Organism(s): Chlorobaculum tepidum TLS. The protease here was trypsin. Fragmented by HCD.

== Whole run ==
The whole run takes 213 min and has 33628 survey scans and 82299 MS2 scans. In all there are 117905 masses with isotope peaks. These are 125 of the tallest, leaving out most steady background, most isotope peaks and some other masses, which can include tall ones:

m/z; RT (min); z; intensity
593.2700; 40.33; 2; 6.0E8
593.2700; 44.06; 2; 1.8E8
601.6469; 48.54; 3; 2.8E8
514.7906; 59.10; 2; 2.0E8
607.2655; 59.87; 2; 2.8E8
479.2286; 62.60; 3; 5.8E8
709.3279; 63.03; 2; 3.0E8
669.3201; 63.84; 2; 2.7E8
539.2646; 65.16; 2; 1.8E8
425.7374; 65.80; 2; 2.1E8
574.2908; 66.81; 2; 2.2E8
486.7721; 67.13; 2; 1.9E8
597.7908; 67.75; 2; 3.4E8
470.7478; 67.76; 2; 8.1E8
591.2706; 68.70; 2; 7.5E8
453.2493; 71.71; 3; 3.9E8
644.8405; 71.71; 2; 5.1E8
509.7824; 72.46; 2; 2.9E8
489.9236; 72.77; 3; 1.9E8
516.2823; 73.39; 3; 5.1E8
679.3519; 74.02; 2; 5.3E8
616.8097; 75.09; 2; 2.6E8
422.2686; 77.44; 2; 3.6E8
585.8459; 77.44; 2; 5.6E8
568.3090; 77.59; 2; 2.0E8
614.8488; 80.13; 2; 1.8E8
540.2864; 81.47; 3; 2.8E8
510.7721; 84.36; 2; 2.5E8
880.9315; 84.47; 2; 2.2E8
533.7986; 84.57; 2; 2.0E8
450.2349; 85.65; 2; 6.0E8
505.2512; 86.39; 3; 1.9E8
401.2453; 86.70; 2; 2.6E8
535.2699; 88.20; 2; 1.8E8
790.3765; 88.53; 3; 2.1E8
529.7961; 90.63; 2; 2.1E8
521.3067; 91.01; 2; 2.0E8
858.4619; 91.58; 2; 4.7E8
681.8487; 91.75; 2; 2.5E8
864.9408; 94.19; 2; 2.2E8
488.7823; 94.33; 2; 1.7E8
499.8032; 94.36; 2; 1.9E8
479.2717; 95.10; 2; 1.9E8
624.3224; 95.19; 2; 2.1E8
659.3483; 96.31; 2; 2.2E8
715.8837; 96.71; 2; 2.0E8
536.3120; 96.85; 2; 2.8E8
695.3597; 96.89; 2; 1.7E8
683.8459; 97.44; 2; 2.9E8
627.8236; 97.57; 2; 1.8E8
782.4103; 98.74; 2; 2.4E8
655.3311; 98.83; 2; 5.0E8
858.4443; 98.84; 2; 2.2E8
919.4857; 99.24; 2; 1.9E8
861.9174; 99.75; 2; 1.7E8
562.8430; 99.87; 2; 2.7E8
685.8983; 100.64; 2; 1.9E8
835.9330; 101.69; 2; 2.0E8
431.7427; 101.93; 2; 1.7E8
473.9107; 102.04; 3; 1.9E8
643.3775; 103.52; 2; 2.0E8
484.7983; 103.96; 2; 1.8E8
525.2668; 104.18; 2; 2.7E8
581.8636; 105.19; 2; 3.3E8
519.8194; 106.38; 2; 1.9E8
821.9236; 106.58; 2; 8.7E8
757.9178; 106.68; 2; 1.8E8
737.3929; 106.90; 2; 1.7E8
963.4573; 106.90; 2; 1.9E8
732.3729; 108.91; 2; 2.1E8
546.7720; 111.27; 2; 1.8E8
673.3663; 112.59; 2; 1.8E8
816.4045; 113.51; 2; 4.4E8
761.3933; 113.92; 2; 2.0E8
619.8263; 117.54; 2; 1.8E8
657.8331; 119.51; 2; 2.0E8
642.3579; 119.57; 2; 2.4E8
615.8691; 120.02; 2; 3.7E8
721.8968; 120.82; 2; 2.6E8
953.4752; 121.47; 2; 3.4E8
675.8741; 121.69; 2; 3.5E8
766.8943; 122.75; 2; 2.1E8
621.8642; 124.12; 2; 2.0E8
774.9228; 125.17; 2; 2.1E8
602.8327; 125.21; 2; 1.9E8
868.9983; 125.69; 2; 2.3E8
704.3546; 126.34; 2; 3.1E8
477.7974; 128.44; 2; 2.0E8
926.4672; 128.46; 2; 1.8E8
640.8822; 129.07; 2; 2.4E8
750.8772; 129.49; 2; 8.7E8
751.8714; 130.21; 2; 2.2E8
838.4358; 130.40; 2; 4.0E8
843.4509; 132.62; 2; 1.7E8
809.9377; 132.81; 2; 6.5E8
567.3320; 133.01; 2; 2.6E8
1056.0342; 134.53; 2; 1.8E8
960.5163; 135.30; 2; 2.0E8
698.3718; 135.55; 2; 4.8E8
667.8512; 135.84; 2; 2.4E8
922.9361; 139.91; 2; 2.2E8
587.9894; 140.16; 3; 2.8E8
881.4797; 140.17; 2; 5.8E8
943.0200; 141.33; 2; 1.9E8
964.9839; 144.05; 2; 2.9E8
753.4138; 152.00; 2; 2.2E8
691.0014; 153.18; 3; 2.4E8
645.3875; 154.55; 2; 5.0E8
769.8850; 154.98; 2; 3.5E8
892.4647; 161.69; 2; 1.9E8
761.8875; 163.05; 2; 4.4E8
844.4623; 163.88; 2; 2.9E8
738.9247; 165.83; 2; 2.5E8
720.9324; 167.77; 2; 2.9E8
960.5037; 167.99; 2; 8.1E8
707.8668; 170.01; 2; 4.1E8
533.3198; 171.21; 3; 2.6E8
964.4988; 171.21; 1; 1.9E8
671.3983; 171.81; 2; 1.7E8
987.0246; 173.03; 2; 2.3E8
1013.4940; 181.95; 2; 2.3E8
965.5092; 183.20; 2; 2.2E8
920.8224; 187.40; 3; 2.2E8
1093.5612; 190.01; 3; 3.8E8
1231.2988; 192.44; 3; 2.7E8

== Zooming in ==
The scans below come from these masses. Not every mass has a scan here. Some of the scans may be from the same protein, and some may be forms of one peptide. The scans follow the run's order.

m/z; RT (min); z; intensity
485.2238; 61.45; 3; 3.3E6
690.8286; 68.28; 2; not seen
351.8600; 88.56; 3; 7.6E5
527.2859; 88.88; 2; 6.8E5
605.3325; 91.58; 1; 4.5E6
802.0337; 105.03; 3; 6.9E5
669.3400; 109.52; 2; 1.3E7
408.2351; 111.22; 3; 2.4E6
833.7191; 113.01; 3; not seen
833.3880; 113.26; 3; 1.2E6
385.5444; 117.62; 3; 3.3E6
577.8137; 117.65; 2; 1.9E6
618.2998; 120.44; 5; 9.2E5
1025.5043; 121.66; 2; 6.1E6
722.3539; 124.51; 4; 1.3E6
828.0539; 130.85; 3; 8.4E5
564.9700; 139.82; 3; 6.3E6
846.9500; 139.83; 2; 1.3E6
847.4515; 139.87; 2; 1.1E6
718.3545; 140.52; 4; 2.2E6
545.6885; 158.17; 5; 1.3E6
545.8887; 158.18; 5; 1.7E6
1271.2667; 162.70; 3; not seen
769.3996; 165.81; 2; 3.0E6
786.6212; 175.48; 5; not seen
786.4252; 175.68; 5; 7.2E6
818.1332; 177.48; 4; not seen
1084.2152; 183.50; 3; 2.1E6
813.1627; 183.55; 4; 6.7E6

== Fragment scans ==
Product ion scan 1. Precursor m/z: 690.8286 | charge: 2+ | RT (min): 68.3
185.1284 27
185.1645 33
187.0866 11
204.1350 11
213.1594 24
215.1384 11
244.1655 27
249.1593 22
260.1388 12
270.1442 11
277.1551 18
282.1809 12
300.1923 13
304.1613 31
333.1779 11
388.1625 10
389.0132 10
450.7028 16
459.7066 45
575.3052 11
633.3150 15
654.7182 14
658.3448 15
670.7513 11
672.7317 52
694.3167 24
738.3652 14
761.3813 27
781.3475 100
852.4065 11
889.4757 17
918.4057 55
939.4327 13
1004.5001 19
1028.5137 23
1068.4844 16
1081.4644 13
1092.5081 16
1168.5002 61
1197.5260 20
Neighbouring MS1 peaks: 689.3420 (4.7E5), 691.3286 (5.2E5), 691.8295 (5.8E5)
Leading candidate: LVSYHSFNEER 0.99
Protein: Ribosomal RNA small subunit methyltransferase I (rsmI, Q8KBY6)
Assignments:
304.1613 y2
694.3167 y5
781.3475 y6
918.4057 y7
459.7066 y7²⁺
1081.4644 y8
1168.5002 y9
213.1594 b2
300.1923 b3
450.7028 y7-H2O²⁺
282.1809 b3-H2O
185.1645 a2
388.1625 internal-SYH
Likely co-fragmented peptide: ALEESNYELEGK (2+, m/z 691.33): b2 185.1284, y2 204.1350, y3 333.1779, y5 575.3052, y6 738.3652, y7 852.4065, y9 1068.4844, y10 1197.5260

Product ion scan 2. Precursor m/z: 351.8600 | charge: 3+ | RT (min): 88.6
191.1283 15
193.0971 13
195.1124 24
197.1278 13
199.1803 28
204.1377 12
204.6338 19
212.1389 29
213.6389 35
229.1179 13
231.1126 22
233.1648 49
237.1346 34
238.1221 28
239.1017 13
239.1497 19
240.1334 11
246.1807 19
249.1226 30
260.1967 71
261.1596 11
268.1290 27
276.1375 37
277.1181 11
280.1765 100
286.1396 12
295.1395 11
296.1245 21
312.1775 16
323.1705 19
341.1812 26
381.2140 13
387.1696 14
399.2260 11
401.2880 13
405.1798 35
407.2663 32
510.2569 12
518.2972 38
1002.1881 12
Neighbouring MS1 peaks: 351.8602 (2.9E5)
Leading candidate: M[Oxidation]KELEFLK 0.99
Protein: Methylenetetrahydrofolate reductase (metF, Q8KCP5)
Assignments:
260.1967 y2
407.2663 y3
204.1377 y3²⁺
276.1375 b2
405.1798 b3
518.2972 y4-H2O
212.1389 b2-CH4SO
341.1812 b3-CH4SO
387.1696 b3-H2O

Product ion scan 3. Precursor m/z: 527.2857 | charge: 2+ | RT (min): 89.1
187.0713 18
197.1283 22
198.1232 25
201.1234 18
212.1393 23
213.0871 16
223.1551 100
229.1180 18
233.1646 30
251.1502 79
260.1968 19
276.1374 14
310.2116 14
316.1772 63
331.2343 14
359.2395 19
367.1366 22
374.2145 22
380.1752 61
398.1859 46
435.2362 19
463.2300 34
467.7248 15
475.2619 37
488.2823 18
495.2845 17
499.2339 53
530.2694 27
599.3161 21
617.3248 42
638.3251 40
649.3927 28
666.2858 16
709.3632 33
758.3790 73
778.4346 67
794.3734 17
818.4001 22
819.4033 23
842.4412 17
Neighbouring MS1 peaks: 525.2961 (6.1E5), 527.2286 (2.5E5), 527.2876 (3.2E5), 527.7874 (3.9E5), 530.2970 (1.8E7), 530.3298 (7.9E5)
Leading candidate: M[Oxidation]KELEFLK 0.90
Protein: Methylenetetrahydrofolate reductase (metF, Q8KCP5)
Assignments:
260.1968 y2
649.3927 y5
778.4346 y6
276.1374 b2
794.3734 b6
212.1393 b2-CH4SO
495.2845 precursor-CH4SO²⁺

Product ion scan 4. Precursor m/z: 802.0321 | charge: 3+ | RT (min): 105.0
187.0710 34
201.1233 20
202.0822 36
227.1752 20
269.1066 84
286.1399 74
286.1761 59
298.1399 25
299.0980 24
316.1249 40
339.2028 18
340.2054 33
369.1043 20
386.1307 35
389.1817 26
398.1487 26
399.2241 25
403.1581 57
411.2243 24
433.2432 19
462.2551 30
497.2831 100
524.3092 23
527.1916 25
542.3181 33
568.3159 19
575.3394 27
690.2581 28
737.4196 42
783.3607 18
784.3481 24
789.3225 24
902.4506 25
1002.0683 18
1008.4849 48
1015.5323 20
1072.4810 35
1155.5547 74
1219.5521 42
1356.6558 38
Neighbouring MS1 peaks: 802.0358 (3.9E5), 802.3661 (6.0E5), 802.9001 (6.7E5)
Leading candidate: MHEEYVTGTPDELANHFTGQK 0.90
Protein: Ribosomal RNA small subunit methyltransferase I (rsmI, Q8KBY6)
Assignments:
433.2432 y4
902.4506 y8
1015.5323 y9
1356.6558 y12
269.1066 b2
398.1487 b3
527.1916 b4
690.2581 b5
789.3225 b6
Likely co-fragmented peptide: TALVFGQM[Oxidation]NEPPGAR (2+, m/z 802.40): b3 286.1761, y5 497.2831, y10 1072.4810, y11 1219.5521

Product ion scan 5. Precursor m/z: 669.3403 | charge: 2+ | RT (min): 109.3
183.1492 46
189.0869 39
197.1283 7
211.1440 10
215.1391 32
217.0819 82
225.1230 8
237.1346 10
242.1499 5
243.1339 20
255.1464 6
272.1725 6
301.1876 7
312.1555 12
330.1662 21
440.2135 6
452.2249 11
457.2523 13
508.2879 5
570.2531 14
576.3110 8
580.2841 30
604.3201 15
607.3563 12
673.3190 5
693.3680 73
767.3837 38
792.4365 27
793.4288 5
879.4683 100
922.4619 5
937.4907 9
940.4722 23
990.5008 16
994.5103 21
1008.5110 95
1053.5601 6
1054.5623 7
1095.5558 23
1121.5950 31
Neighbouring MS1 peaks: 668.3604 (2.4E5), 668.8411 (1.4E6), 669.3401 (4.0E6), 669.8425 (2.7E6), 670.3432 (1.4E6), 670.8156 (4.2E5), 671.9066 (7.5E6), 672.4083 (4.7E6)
Leading candidate: SEIESVLQNYR 0.99
Protein: Methylenetetrahydrofolate reductase (metF, Q8KCP5)
Assignments:
452.2249 y3
580.2841 y4
693.3680 y5
792.4365 y6
879.4683 y7
1008.5110 y8
1121.5950 y9
217.0819 b2
330.1662 b3
990.5008 y8-H2O
312.1555 b3-H2O
189.0869 a2
242.1499 internal-LQ
Likely co-fragmented peptide: ELTGGIYFGQPR (2+, m/z 669.35): b2 243.1339, y2 272.1725, y4 457.2523, y5 604.3201, y6 767.3837, y8 937.4907, y9 994.5103, y10 1095.5558

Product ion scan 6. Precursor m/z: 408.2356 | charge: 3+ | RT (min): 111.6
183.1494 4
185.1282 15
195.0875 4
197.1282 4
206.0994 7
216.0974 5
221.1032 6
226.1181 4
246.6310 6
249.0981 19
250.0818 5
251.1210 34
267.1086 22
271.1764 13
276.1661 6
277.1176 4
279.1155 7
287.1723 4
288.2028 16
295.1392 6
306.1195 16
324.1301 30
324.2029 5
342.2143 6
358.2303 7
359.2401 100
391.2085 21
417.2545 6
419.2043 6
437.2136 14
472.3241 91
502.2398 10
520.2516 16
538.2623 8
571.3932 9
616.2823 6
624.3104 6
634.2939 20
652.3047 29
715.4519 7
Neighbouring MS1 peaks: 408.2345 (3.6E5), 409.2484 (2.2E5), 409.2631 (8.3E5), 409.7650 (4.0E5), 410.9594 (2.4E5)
Leading candidate: EHGITNVLALR 0.99
Protein: Methylenetetrahydrofolate reductase (metF, Q8KCP5)
Assignments:
288.2028 y2
359.2401 y3
472.3241 y4
571.3932 y5
267.1086 b2
324.1301 b3
437.2136 b4
538.2623 b5
652.3047 b6
271.1764 y2-NH3
342.2143 y3-NH3
249.0981 b2-H2O
306.1195 b3-H2O
419.2043 b4-H2O
520.2516 b5-H2O
634.2939 b6-H2O
624.3104 a6
185.1282 internal-LA
195.0875 internal-HG
216.0974 internal-TN

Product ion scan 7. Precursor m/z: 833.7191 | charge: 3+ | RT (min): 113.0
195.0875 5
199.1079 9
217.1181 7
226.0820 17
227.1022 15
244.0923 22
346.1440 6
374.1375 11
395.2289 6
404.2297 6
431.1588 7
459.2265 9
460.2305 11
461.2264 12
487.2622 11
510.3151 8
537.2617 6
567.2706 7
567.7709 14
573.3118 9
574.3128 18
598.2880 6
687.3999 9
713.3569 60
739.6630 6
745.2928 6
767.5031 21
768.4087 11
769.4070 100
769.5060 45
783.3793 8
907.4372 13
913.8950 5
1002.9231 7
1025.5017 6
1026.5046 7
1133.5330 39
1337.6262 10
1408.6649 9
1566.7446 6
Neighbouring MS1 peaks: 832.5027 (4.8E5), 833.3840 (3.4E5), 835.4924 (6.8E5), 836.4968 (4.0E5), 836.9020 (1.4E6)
Leading candidate: ENFPEM[Oxidation]GIGVAGFPEGHPETPNR selected as M+1 0.90
Protein: Methylenetetrahydrofolate reductase (metF, Q8KCP5)
Assignments:
487.2622 y4
713.3569 y6
907.4372 y8
1133.5330 y10
567.2706 y10²⁺
1337.6262 y12
1408.6649 y13
244.0923 b2
598.2880 y5-H2O
226.0820 b2-H2O
374.1375 b3-NH3
431.1588 internal-PEM[Oxidation]G
567.7709 y10²⁺ M+1

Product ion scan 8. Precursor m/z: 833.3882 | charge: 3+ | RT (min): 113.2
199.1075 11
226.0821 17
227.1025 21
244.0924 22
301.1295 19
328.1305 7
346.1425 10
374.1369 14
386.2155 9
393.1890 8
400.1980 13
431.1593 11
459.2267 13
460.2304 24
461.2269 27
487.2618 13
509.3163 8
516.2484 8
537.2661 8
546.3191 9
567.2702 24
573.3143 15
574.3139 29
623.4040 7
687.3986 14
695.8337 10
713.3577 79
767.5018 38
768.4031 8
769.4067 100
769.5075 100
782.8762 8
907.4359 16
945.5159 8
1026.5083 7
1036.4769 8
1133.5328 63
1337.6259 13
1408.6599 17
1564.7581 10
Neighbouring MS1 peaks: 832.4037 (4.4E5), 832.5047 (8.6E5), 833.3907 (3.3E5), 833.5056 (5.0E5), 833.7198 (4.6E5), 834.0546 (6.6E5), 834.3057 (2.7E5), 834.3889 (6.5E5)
Leading candidate: ENFPEM[Oxidation]GIGVAGFPEGHPETPNR 0.90
Protein: Methylenetetrahydrofolate reductase (metF, Q8KCP5)
Assignments:
386.2155 y3
487.2618 y4
713.3577 y6
907.4359 y8
1036.4769 y9
1133.5328 y10
567.2702 y10²⁺
1337.6259 y12
1408.6599 y13
1564.7581 y15
782.8762 y15²⁺
244.0924 b2
695.8337 y13-H2O²⁺
226.0821 b2-H2O
374.1369 b3-NH3
431.1593 internal-PEM[Oxidation]G

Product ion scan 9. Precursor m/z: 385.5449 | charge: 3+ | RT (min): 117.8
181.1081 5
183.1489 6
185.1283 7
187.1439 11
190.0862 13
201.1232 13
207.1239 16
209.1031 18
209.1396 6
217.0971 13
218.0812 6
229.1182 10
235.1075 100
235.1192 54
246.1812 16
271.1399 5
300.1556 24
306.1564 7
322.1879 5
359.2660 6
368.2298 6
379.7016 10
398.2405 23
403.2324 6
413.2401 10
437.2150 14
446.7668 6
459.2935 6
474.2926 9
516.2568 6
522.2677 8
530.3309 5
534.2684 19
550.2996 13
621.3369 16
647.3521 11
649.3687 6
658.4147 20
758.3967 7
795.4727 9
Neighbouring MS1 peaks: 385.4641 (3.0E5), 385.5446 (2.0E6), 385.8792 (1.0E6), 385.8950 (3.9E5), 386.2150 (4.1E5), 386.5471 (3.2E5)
Leading candidate: DFPHAIDLVK 0.99
Protein: Methylenetetrahydrofolate reductase (metF, Q8KCP5)
Assignments:
246.1812 y2
359.2660 y3
474.2926 y4
658.4147 y6
795.4727 y7
398.2405 y7²⁺
446.7668 y8²⁺
235.1075 a2
300.1556 internal-AID
306.1564 internal-PHA
322.1879 internal-HAI
413.2401 internal-AIDL
437.2150 internal-HAID
534.2684 internal-PHAID
647.3521 internal-PHAIDL

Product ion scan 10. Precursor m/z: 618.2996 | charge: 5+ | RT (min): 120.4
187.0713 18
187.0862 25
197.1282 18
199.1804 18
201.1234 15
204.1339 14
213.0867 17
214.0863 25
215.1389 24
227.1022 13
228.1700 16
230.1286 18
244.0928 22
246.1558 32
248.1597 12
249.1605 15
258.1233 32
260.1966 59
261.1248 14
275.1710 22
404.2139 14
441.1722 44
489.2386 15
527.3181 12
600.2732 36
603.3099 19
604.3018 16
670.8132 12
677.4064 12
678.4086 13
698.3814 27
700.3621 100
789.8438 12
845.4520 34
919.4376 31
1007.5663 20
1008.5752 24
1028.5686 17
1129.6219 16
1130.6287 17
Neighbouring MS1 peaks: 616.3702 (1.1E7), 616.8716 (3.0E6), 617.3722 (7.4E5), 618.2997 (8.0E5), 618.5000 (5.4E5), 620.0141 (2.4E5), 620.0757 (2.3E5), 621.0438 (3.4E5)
Leading candidate: no confident match

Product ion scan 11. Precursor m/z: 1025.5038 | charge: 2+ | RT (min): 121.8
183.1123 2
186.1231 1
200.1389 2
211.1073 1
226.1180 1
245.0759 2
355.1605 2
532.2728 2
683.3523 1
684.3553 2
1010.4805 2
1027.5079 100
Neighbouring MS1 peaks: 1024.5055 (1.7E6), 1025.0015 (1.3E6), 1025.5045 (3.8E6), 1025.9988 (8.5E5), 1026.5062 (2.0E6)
Leading candidate: not identified

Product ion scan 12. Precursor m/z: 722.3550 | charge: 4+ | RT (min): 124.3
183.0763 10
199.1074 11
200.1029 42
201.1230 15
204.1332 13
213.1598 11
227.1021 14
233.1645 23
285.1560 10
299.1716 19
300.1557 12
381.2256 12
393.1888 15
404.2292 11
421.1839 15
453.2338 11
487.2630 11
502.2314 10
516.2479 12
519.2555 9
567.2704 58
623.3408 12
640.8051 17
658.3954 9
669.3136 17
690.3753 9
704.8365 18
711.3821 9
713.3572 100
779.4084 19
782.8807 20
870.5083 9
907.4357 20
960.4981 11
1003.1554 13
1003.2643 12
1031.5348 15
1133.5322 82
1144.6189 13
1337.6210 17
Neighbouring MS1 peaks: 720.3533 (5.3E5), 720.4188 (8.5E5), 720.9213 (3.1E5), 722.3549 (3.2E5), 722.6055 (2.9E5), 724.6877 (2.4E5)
Compared with scan 8, the neutral mass is about 388.25 Da heavier. The peaks in common include scan 8's y4, y6, y8, y10, y10²⁺, y12 and y15²⁺.
Leading candidate: FIKENFPEM[Oxidation]GIGVAGFPEGHPETPNR 0.90
Protein: Methylenetetrahydrofolate reductase (metF, Q8KCP5)
Assignments:
487.2630 y4
713.3572 y6
907.4357 y8
1133.5322 y10
567.2704 y10²⁺
640.8051 y11²⁺
1337.6210 y12
669.3136 y12²⁺
704.8365 y13²⁺
782.8807 y15²⁺
779.4084 b6
233.1645 a2
199.1074 internal-TP
227.1021 internal-PE
285.1560 internal-GVAG
421.1839 internal-PEGH
519.2555 internal-KENF

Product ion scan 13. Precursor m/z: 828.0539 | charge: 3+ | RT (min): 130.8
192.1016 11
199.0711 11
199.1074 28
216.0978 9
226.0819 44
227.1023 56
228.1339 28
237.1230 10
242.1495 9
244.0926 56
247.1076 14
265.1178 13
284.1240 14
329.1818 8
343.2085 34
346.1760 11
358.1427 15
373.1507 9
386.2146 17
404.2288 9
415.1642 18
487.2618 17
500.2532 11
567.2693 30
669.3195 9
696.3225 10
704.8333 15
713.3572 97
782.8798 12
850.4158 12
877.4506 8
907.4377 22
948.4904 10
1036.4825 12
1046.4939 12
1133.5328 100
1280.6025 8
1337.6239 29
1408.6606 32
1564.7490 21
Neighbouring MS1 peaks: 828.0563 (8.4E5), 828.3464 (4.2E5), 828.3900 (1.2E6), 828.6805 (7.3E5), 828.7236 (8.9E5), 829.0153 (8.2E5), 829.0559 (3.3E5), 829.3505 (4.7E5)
Against scan 8, this peptide measures about 16.00 Da lighter. Shared peaks include scan 8's y8, y9, y10, y10²⁺, y12, y13, y15 and y15²⁺.
Leading candidate: ENFPEMGIGVAGFPEGHPETPNR 0.99
Protein: Methylenetetrahydrofolate reductase (metF, Q8KCP5)
Assignments:
386.2146 y3
487.2618 y4
713.3572 y6
850.4158 y7
907.4377 y8
1036.4825 y9
1133.5328 y10
567.2693 y10²⁺
1280.6025 y11
1337.6239 y12
669.3195 y12²⁺
1408.6606 y13
704.8333 y13²⁺
1564.7490 y15
782.8798 y15²⁺
1046.4939 y20²⁺
244.0926 b2
226.0819 b2-H2O
373.1507 b3-H2O
216.0978 a2
199.1074 internal-TP
227.1023 internal-PE
228.1339 internal-GIG
284.1240 internal-PEG
358.1427 internal-PEM
415.1642 internal-PEMG

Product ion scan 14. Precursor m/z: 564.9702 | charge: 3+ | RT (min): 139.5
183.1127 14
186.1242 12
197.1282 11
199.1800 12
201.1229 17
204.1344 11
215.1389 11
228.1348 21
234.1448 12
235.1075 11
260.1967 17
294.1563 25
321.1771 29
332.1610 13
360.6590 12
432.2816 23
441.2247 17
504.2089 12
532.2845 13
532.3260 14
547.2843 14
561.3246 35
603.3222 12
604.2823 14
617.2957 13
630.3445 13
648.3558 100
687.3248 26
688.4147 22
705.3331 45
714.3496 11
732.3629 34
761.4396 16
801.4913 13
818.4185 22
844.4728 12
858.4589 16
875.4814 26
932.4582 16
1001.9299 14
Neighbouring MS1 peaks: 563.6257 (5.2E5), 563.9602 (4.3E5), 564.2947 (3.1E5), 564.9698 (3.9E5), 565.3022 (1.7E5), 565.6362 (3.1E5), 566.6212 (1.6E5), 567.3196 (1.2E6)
Leading candidate: GVHFYTLNLSEATLK 0.99
Protein: Methylenetetrahydrofolate reductase (metF, Q8KCP5)
Assignments:
260.1967 y2
432.2816 y4
561.3246 y5
648.3558 y6
761.4396 y7
875.4814 y8
294.1563 b3
441.2247 b4
604.2823 b5
705.3331 b6
818.4185 b7
932.4582 b8
630.3445 y6-H2O
858.4589 y8-NH3
687.3248 b6-H2O
183.1127 internal-LS-H2O
197.1282 internal-TL-H2O
201.1229 internal-LS
215.1389 internal-TL
228.1348 internal-LN
Likely co-fragmented peptide: M[Oxidation]DQLIQLVEATQQR (3+, m/z 563.63): b4 504.2089, y4 532.2845, y5 603.3222, b5 617.2957, y6 732.3629

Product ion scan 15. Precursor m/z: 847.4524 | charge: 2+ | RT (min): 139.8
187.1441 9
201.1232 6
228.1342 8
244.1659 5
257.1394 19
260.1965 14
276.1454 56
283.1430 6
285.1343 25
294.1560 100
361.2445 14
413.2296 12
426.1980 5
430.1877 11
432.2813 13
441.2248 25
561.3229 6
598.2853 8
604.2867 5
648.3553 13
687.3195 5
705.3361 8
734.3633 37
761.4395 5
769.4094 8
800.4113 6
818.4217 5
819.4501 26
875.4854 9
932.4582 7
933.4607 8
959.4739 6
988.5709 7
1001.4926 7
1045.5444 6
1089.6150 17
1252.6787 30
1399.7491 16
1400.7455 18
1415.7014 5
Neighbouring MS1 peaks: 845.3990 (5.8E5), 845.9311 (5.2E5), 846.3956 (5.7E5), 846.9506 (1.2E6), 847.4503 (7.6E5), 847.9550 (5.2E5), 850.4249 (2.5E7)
Leading candidate: GVHFYTLNLSEATLK selected as M+1 0.99
Protein: Methylenetetrahydrofolate reductase (metF, Q8KCP5)
Assignments:
260.1965 y2
361.2445 y3
432.2813 y4
561.3229 y5
648.3553 y6
761.4395 y7
875.4854 y8
988.5709 y9
1089.6150 y10
1252.6787 y11
1399.7491 y12
294.1560 b3
441.2248 b4
604.2867 b5
705.3361 b6
818.4217 b7
932.4582 b8
1045.5444 b9
276.1454 b3-H2O
687.3195 b6-H2O
800.4113 b7-H2O
1415.7014 b13-H2O
413.2296 a4
201.1232 internal-LS
228.1342 internal-LN
257.1394 internal-HF-CO
285.1343 internal-HF
933.4607 b8 M+1
1400.7455 y12 M+1

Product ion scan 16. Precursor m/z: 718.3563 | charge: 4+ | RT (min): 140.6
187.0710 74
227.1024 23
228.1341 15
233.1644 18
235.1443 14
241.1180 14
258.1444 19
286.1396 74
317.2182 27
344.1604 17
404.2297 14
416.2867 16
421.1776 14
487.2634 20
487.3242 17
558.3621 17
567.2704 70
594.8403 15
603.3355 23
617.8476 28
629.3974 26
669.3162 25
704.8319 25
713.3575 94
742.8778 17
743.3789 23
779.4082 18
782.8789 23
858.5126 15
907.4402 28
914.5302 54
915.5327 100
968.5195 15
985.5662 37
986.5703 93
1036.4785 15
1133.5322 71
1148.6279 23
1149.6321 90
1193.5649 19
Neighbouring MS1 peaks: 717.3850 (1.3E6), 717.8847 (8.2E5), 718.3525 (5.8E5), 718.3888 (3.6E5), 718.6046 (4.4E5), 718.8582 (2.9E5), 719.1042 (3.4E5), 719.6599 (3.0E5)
Relative to scan 12, the neutral mass is about 15.99 Da lighter. Shared peaks include scan 12's y4, y6, y8, y10, y10²⁺, y12²⁺, y13²⁺ and y15²⁺.
Leading candidate: FIKENFPEMGIGVAGFPEGHPETPNR 0.90
Protein: Methylenetetrahydrofolate reductase (metF, Q8KCP5)
Assignments:
487.2634 y4
713.3575 y6
907.4402 y8
1036.4785 y9
1133.5322 y10
567.2704 y10²⁺
669.3162 y12²⁺
704.8319 y13²⁺
782.8789 y15²⁺
779.4082 b6
1193.5649 b10
233.1644 a2
228.1341 internal-GIG
Likely co-fragmented peptide: DAVYAGDIAAAVGLK (2+, m/z 717.39): b2 187.0710, b3 286.1396, y3 317.2182, y4 416.2867, y5 487.3242, y6 558.3621, y7 629.3974, y10 914.5302, y11 985.5662, y12 1148.6279

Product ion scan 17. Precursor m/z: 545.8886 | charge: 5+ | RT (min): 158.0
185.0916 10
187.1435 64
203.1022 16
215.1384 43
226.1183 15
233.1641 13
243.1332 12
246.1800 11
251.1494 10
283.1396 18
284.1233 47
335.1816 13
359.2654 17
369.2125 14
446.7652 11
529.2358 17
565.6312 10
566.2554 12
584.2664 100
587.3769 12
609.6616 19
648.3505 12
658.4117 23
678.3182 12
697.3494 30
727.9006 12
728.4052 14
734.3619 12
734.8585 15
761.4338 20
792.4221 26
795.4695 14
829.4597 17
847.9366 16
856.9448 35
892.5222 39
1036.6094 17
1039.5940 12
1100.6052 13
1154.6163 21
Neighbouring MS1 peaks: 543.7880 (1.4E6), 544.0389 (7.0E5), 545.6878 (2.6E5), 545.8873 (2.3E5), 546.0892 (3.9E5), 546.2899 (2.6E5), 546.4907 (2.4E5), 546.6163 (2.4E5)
Leading candidate: GDKPADITTLEEATKDFPHAIDLVK selected as M+1 0.99
Protein: Methylenetetrahydrofolate reductase (metF, Q8KCP5)
Assignments:
246.1800 y2
359.2654 y3
587.3769 y5
658.4117 y6
795.4695 y7
892.5222 y8
446.7652 y8²⁺
1039.5940 y9
1154.6163 y10
727.9006 y13²⁺
792.4221 y14²⁺
856.9448 y15²⁺
584.2664 b6
697.3494 b7
847.9366 y15-H2O²⁺
283.1396 b3-H2O
284.1233 b3-NH3
226.1183 b5-H2O²⁺
566.2554 b6-H2O
185.0916 internal-TT-H2O
187.1435 internal-IT-CO
203.1022 internal-TT
215.1384 internal-IT
243.1332 internal-LE
728.4052 y13²⁺ M+1

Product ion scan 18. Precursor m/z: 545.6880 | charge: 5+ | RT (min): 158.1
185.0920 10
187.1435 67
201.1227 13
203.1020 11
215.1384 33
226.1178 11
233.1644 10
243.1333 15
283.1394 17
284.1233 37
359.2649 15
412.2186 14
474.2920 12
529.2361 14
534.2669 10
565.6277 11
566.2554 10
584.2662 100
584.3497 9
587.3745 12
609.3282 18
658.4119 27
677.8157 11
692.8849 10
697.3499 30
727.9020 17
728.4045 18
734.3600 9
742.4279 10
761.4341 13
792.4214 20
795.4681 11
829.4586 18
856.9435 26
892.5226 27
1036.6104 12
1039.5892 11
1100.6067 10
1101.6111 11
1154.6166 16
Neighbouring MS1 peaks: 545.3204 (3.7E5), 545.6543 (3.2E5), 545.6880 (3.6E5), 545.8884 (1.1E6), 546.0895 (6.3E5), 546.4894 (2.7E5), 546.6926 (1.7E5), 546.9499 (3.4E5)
Against scan 9, the neutral mass is about 1569.79 Da heavier. The peaks in common include scan 9's y3, y4, y6 and y7.
Leading candidate: GDKPADITTLEEATKDFPHAIDLVK 0.99
Protein: Methylenetetrahydrofolate reductase (metF, Q8KCP5)
Assignments:
359.2649 y3
474.2920 y4
587.3745 y5
658.4119 y6
795.4681 y7
892.5226 y8
1039.5892 y9
1154.6166 y10
727.9020 y13²⁺
792.4214 y14²⁺
856.9435 y15²⁺
609.3282 y16³⁺
584.2662 b6
697.3499 b7
283.1394 b3-H2O
284.1233 b3-NH3
226.1178 b5-H2O²⁺
566.2554 b6-H2O
185.0920 internal-TT-H2O
187.1435 internal-IT-CO
203.1020 internal-TT
215.1384 internal-IT
243.1333 internal-LE
412.2186 internal-DKPA
534.2669 internal-PHAID
728.4045 y13²⁺ M+1

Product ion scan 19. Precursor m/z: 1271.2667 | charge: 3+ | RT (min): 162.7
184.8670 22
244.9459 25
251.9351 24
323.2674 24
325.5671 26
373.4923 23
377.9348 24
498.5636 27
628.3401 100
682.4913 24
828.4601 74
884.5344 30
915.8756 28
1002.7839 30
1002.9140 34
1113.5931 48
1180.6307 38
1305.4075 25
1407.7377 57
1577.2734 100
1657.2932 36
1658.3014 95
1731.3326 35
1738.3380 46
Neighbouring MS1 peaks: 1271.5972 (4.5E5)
Leading candidate: unidentified

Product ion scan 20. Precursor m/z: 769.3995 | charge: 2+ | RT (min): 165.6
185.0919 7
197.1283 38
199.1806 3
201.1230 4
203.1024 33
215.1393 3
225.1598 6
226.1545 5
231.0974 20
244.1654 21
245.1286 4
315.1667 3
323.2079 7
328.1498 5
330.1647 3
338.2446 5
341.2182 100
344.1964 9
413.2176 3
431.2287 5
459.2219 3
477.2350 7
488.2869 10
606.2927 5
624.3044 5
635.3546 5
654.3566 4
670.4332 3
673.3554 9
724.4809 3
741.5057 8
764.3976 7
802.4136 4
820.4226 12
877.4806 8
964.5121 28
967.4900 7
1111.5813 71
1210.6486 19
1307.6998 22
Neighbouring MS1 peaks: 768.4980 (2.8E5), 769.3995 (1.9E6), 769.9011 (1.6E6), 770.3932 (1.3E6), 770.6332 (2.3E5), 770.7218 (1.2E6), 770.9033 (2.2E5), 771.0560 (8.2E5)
Leading candidate: TEPVFSLEFFPPK 0.99
Protein: Methylenetetrahydrofolate reductase (metF, Q8KCP5)
Assignments:
244.1654 y2
341.2182 y3
488.2869 y4
635.3546 y5
764.3976 y6
877.4806 y7
964.5121 y8
1111.5813 y9
1210.6486 y10
1307.6998 y11
654.3566 y11²⁺
231.0974 b2
328.1498 b3
226.1545 y2-H2O
323.2079 y3-H2O
203.1024 a2
197.1283 internal-PV
201.1230 internal-SL
245.1286 internal-FP
330.1647 internal-SLE
344.1964 internal-PVF
431.2287 internal-PVFS
477.2350 internal-FSLE
673.3554 internal-PVFSLE

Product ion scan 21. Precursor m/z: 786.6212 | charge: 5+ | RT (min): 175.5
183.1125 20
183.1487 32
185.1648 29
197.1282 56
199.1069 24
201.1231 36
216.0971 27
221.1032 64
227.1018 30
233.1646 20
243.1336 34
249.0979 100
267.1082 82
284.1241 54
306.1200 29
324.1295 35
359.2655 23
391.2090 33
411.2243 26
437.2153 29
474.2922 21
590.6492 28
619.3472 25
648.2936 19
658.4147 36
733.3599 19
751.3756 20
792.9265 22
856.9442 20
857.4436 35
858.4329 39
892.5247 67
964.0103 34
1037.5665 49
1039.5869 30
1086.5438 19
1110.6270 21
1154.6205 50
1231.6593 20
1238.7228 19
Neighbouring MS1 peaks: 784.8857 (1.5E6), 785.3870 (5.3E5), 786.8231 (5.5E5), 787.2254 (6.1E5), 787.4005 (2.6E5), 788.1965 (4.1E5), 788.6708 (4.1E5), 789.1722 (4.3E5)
Leading candidate: EHGITNVLALRGDKPADITTLEEATKDFPHAIDLVK selected as M+1 0.90
Protein: Methylenetetrahydrofolate reductase (metF, Q8KCP5)
Assignments:
359.2655 y3
474.2922 y4
658.4147 y6
892.5247 y8
1039.5869 y9
1154.6205 y10
856.9442 y15²⁺
964.0103 y17²⁺
267.1082 b2
324.1295 b3
437.2153 b4
751.3756 b7
249.0979 b2-H2O
306.1200 b3-H2O
733.3599 b7-H2O
792.9265 b15-NH3²⁺
216.0971 internal-TN
243.1336 internal-LE
284.1241 internal-PAD
857.4436 y15²⁺ M+1

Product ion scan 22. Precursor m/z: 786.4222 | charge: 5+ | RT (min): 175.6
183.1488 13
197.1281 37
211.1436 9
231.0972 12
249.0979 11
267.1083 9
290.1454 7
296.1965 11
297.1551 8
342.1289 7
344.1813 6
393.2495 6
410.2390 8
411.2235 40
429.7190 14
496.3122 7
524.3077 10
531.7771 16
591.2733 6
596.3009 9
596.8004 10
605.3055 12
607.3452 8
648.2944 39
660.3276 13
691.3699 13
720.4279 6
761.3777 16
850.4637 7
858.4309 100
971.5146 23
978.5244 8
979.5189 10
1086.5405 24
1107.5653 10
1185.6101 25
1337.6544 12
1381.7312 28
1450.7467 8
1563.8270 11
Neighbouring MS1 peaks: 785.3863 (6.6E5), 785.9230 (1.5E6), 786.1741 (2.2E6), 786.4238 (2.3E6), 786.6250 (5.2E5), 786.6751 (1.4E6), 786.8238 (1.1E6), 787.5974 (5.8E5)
Leading candidate: EHGITNVLALRGDKPADITTLEEATKDFPHAIDLVK 0.60
Protein: Methylenetetrahydrofolate reductase (metF, Q8KCP5), if the peptide is right
Assignments:
267.1083 b2
249.0979 b2-H2O

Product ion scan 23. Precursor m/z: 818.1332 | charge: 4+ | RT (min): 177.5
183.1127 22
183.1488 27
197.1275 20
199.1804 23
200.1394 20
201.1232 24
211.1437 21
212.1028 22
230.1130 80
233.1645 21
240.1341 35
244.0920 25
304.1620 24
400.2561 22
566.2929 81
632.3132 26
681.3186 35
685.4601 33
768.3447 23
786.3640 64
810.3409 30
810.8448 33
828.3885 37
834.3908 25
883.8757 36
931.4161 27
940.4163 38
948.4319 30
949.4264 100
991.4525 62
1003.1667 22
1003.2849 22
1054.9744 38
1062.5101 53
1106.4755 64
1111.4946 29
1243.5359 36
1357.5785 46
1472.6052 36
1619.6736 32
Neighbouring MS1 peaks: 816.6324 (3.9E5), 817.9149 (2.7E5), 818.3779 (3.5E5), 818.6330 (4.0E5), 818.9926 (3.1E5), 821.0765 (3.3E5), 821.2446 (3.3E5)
Leading candidate: EKVDAGADYIVTQLFFDNHDYFDYVER 0.99
Protein: Methylenetetrahydrofolate reductase (metF, Q8KCP5)
Assignments:
304.1620 y2
566.2929 y4
681.3186 y5
828.3885 y6
991.4525 y7
1106.4755 y8
1243.5359 y9
1357.5785 y10
1472.6052 y11
1619.6736 y12
810.3409 y12²⁺
883.8757 y13²⁺
940.4163 y14²⁺
1054.9744 y16²⁺
786.3640 b8
949.4264 b9
1062.5101 b10
240.1341 b2-H2O
768.3447 b8-H2O
931.4161 b9-H2O
183.1127 internal-VT-H2O
201.1232 internal-VT
212.1028 internal-TQ-H2O
230.1130 internal-TQ
244.0920 internal-DAG
810.8448 y12²⁺ M+1

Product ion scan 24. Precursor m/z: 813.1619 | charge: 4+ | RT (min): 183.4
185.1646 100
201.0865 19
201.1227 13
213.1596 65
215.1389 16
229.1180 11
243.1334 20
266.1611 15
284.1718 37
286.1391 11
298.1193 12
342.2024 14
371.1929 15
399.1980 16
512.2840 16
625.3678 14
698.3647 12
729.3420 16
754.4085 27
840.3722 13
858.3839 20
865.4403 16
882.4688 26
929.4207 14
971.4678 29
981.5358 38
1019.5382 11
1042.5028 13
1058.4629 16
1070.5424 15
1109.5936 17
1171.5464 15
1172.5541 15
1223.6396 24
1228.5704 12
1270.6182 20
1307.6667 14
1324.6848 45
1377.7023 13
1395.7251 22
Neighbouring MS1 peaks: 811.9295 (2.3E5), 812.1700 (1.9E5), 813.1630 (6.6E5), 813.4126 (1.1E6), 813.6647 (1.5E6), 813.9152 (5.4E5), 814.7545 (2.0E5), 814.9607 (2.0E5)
Leading candidate: VLEAADDKEVAEIGVEWATNQVQELLDHK 0.99
Protein: Methylenetetrahydrofolate reductase (metF, Q8KCP5)
Assignments:
284.1718 y2
399.1980 y3
512.2840 y4
625.3678 y5
754.4085 y6
882.4688 y7
981.5358 y8
1109.5936 y9
1223.6396 y10
1324.6848 y11
1395.7251 y12
698.3647 y12²⁺
213.1596 b2
342.2024 b3
971.4678 b9
1070.5424 b10
1270.6182 b12
266.1611 y2-H2O
865.4403 y7-NH3
1307.6667 y11-NH3
1377.7023 y12-H2O
185.1646 a2
201.0865 internal-EA
201.1227 internal-EV-CO
215.1389 internal-LE-CO
229.1180 internal-EV
243.1334 internal-LE
286.1391 internal-GVE
371.1929 internal-QEL

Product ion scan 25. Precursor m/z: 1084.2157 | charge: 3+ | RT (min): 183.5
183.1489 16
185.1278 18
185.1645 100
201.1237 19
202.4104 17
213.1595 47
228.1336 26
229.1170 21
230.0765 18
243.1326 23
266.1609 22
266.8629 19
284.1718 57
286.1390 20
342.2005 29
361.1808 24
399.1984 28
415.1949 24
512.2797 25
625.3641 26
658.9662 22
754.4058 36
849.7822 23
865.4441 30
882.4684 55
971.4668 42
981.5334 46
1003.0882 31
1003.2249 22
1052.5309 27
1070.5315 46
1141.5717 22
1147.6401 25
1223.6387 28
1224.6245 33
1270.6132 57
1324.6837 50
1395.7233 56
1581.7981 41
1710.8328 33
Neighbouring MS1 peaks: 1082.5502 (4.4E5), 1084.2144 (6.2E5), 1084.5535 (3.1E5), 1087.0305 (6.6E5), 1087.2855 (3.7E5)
Leading candidate: VLEAADDKEVAEIGVEWATNQVQELLDHK selected as M+1 0.99
Protein: Methylenetetrahydrofolate reductase (metF, Q8KCP5)
Assignments:
284.1718 y2
399.1984 y3
512.2797 y4
625.3641 y5
754.4058 y6
882.4684 y7
981.5334 y8
1223.6387 y10
1324.6837 y11
1395.7233 y12
1581.7981 y13
1710.8328 y14
213.1595 b2
342.2005 b3
971.4668 b9
1070.5315 b10
1141.5717 b11
1270.6132 b12
266.1609 y2-H2O
865.4441 y7-NH3
1052.5309 b10-H2O
185.1645 a2
201.1237 internal-EV-CO
228.1336 internal-QV
229.1170 internal-EV
243.1326 internal-LE
286.1390 internal-GVE
415.1949 internal-VEW

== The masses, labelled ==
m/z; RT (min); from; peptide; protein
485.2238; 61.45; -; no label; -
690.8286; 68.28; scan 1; LVSYHSFNEER; rsmI
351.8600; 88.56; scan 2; M[Oxidation]KELEFLK; metF
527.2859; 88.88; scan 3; M[Oxidation]KELEFLK; metF
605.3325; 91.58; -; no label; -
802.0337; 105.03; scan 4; MHEEYVTGTPDELANHFTGQK; rsmI
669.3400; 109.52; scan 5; SEIESVLQNYR; metF
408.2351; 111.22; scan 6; EHGITNVLALR; metF
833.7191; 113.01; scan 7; ENFPEM[Oxidation]GIGVAGFPEGHPETPNR selected as M+1; metF
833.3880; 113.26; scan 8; ENFPEM[Oxidation]GIGVAGFPEGHPETPNR; metF
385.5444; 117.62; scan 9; DFPHAIDLVK; metF
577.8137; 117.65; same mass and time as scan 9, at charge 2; DFPHAIDLVK; metF
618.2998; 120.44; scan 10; no label; -
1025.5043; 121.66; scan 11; no label; -
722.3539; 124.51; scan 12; FIKENFPEM[Oxidation]GIGVAGFPEGHPETPNR; metF
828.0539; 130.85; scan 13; ENFPEMGIGVAGFPEGHPETPNR; metF
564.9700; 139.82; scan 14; GVHFYTLNLSEATLK; metF
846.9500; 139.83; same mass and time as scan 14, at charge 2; GVHFYTLNLSEATLK; metF
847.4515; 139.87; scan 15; GVHFYTLNLSEATLK selected as M+1; metF
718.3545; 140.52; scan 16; FIKENFPEMGIGVAGFPEGHPETPNR; metF
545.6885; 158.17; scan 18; GDKPADITTLEEATKDFPHAIDLVK; metF
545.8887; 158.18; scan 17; GDKPADITTLEEATKDFPHAIDLVK selected as M+1; metF
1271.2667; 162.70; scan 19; no label; -
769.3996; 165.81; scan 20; TEPVFSLEFFPPK; metF
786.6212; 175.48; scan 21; EHGITNVLALRGDKPADITTLEEATKDFPHAIDLVK selected as M+1; metF
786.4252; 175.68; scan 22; EHGITNVLALRGDKPADITTLEEATKDFPHAIDLVK (uncertain); metF, if the peptide is right
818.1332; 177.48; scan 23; EKVDAGADYIVTQLFFDNHDYFDYVER; metF
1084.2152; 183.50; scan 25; VLEAADDKEVAEIGVEWATNQVQELLDHK selected as M+1; metF
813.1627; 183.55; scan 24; VLEAADDKEVAEIGVEWATNQVQELLDHK; metF

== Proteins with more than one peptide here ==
- Scans 1 and 4: 2 peptides of Ribosomal RNA small subunit methyltransferase I (rsmI, Q8KBY6). These scans cover residues 60-70 and 197-217 of its 243 residues.
- Scans 2, 3, 5, 6, 7, 8, 9, 12, 13, 14, 15, 16, 17, 18, 20, 21, 23, 24 and 25: 12 peptides of Methylenetetrahydrofolate reductase (metF, Q8KCP5). These scans cover residues 11-23, 87-194, 237-265 and 268-282 of its 290 residues. Scan 22 may belong here too.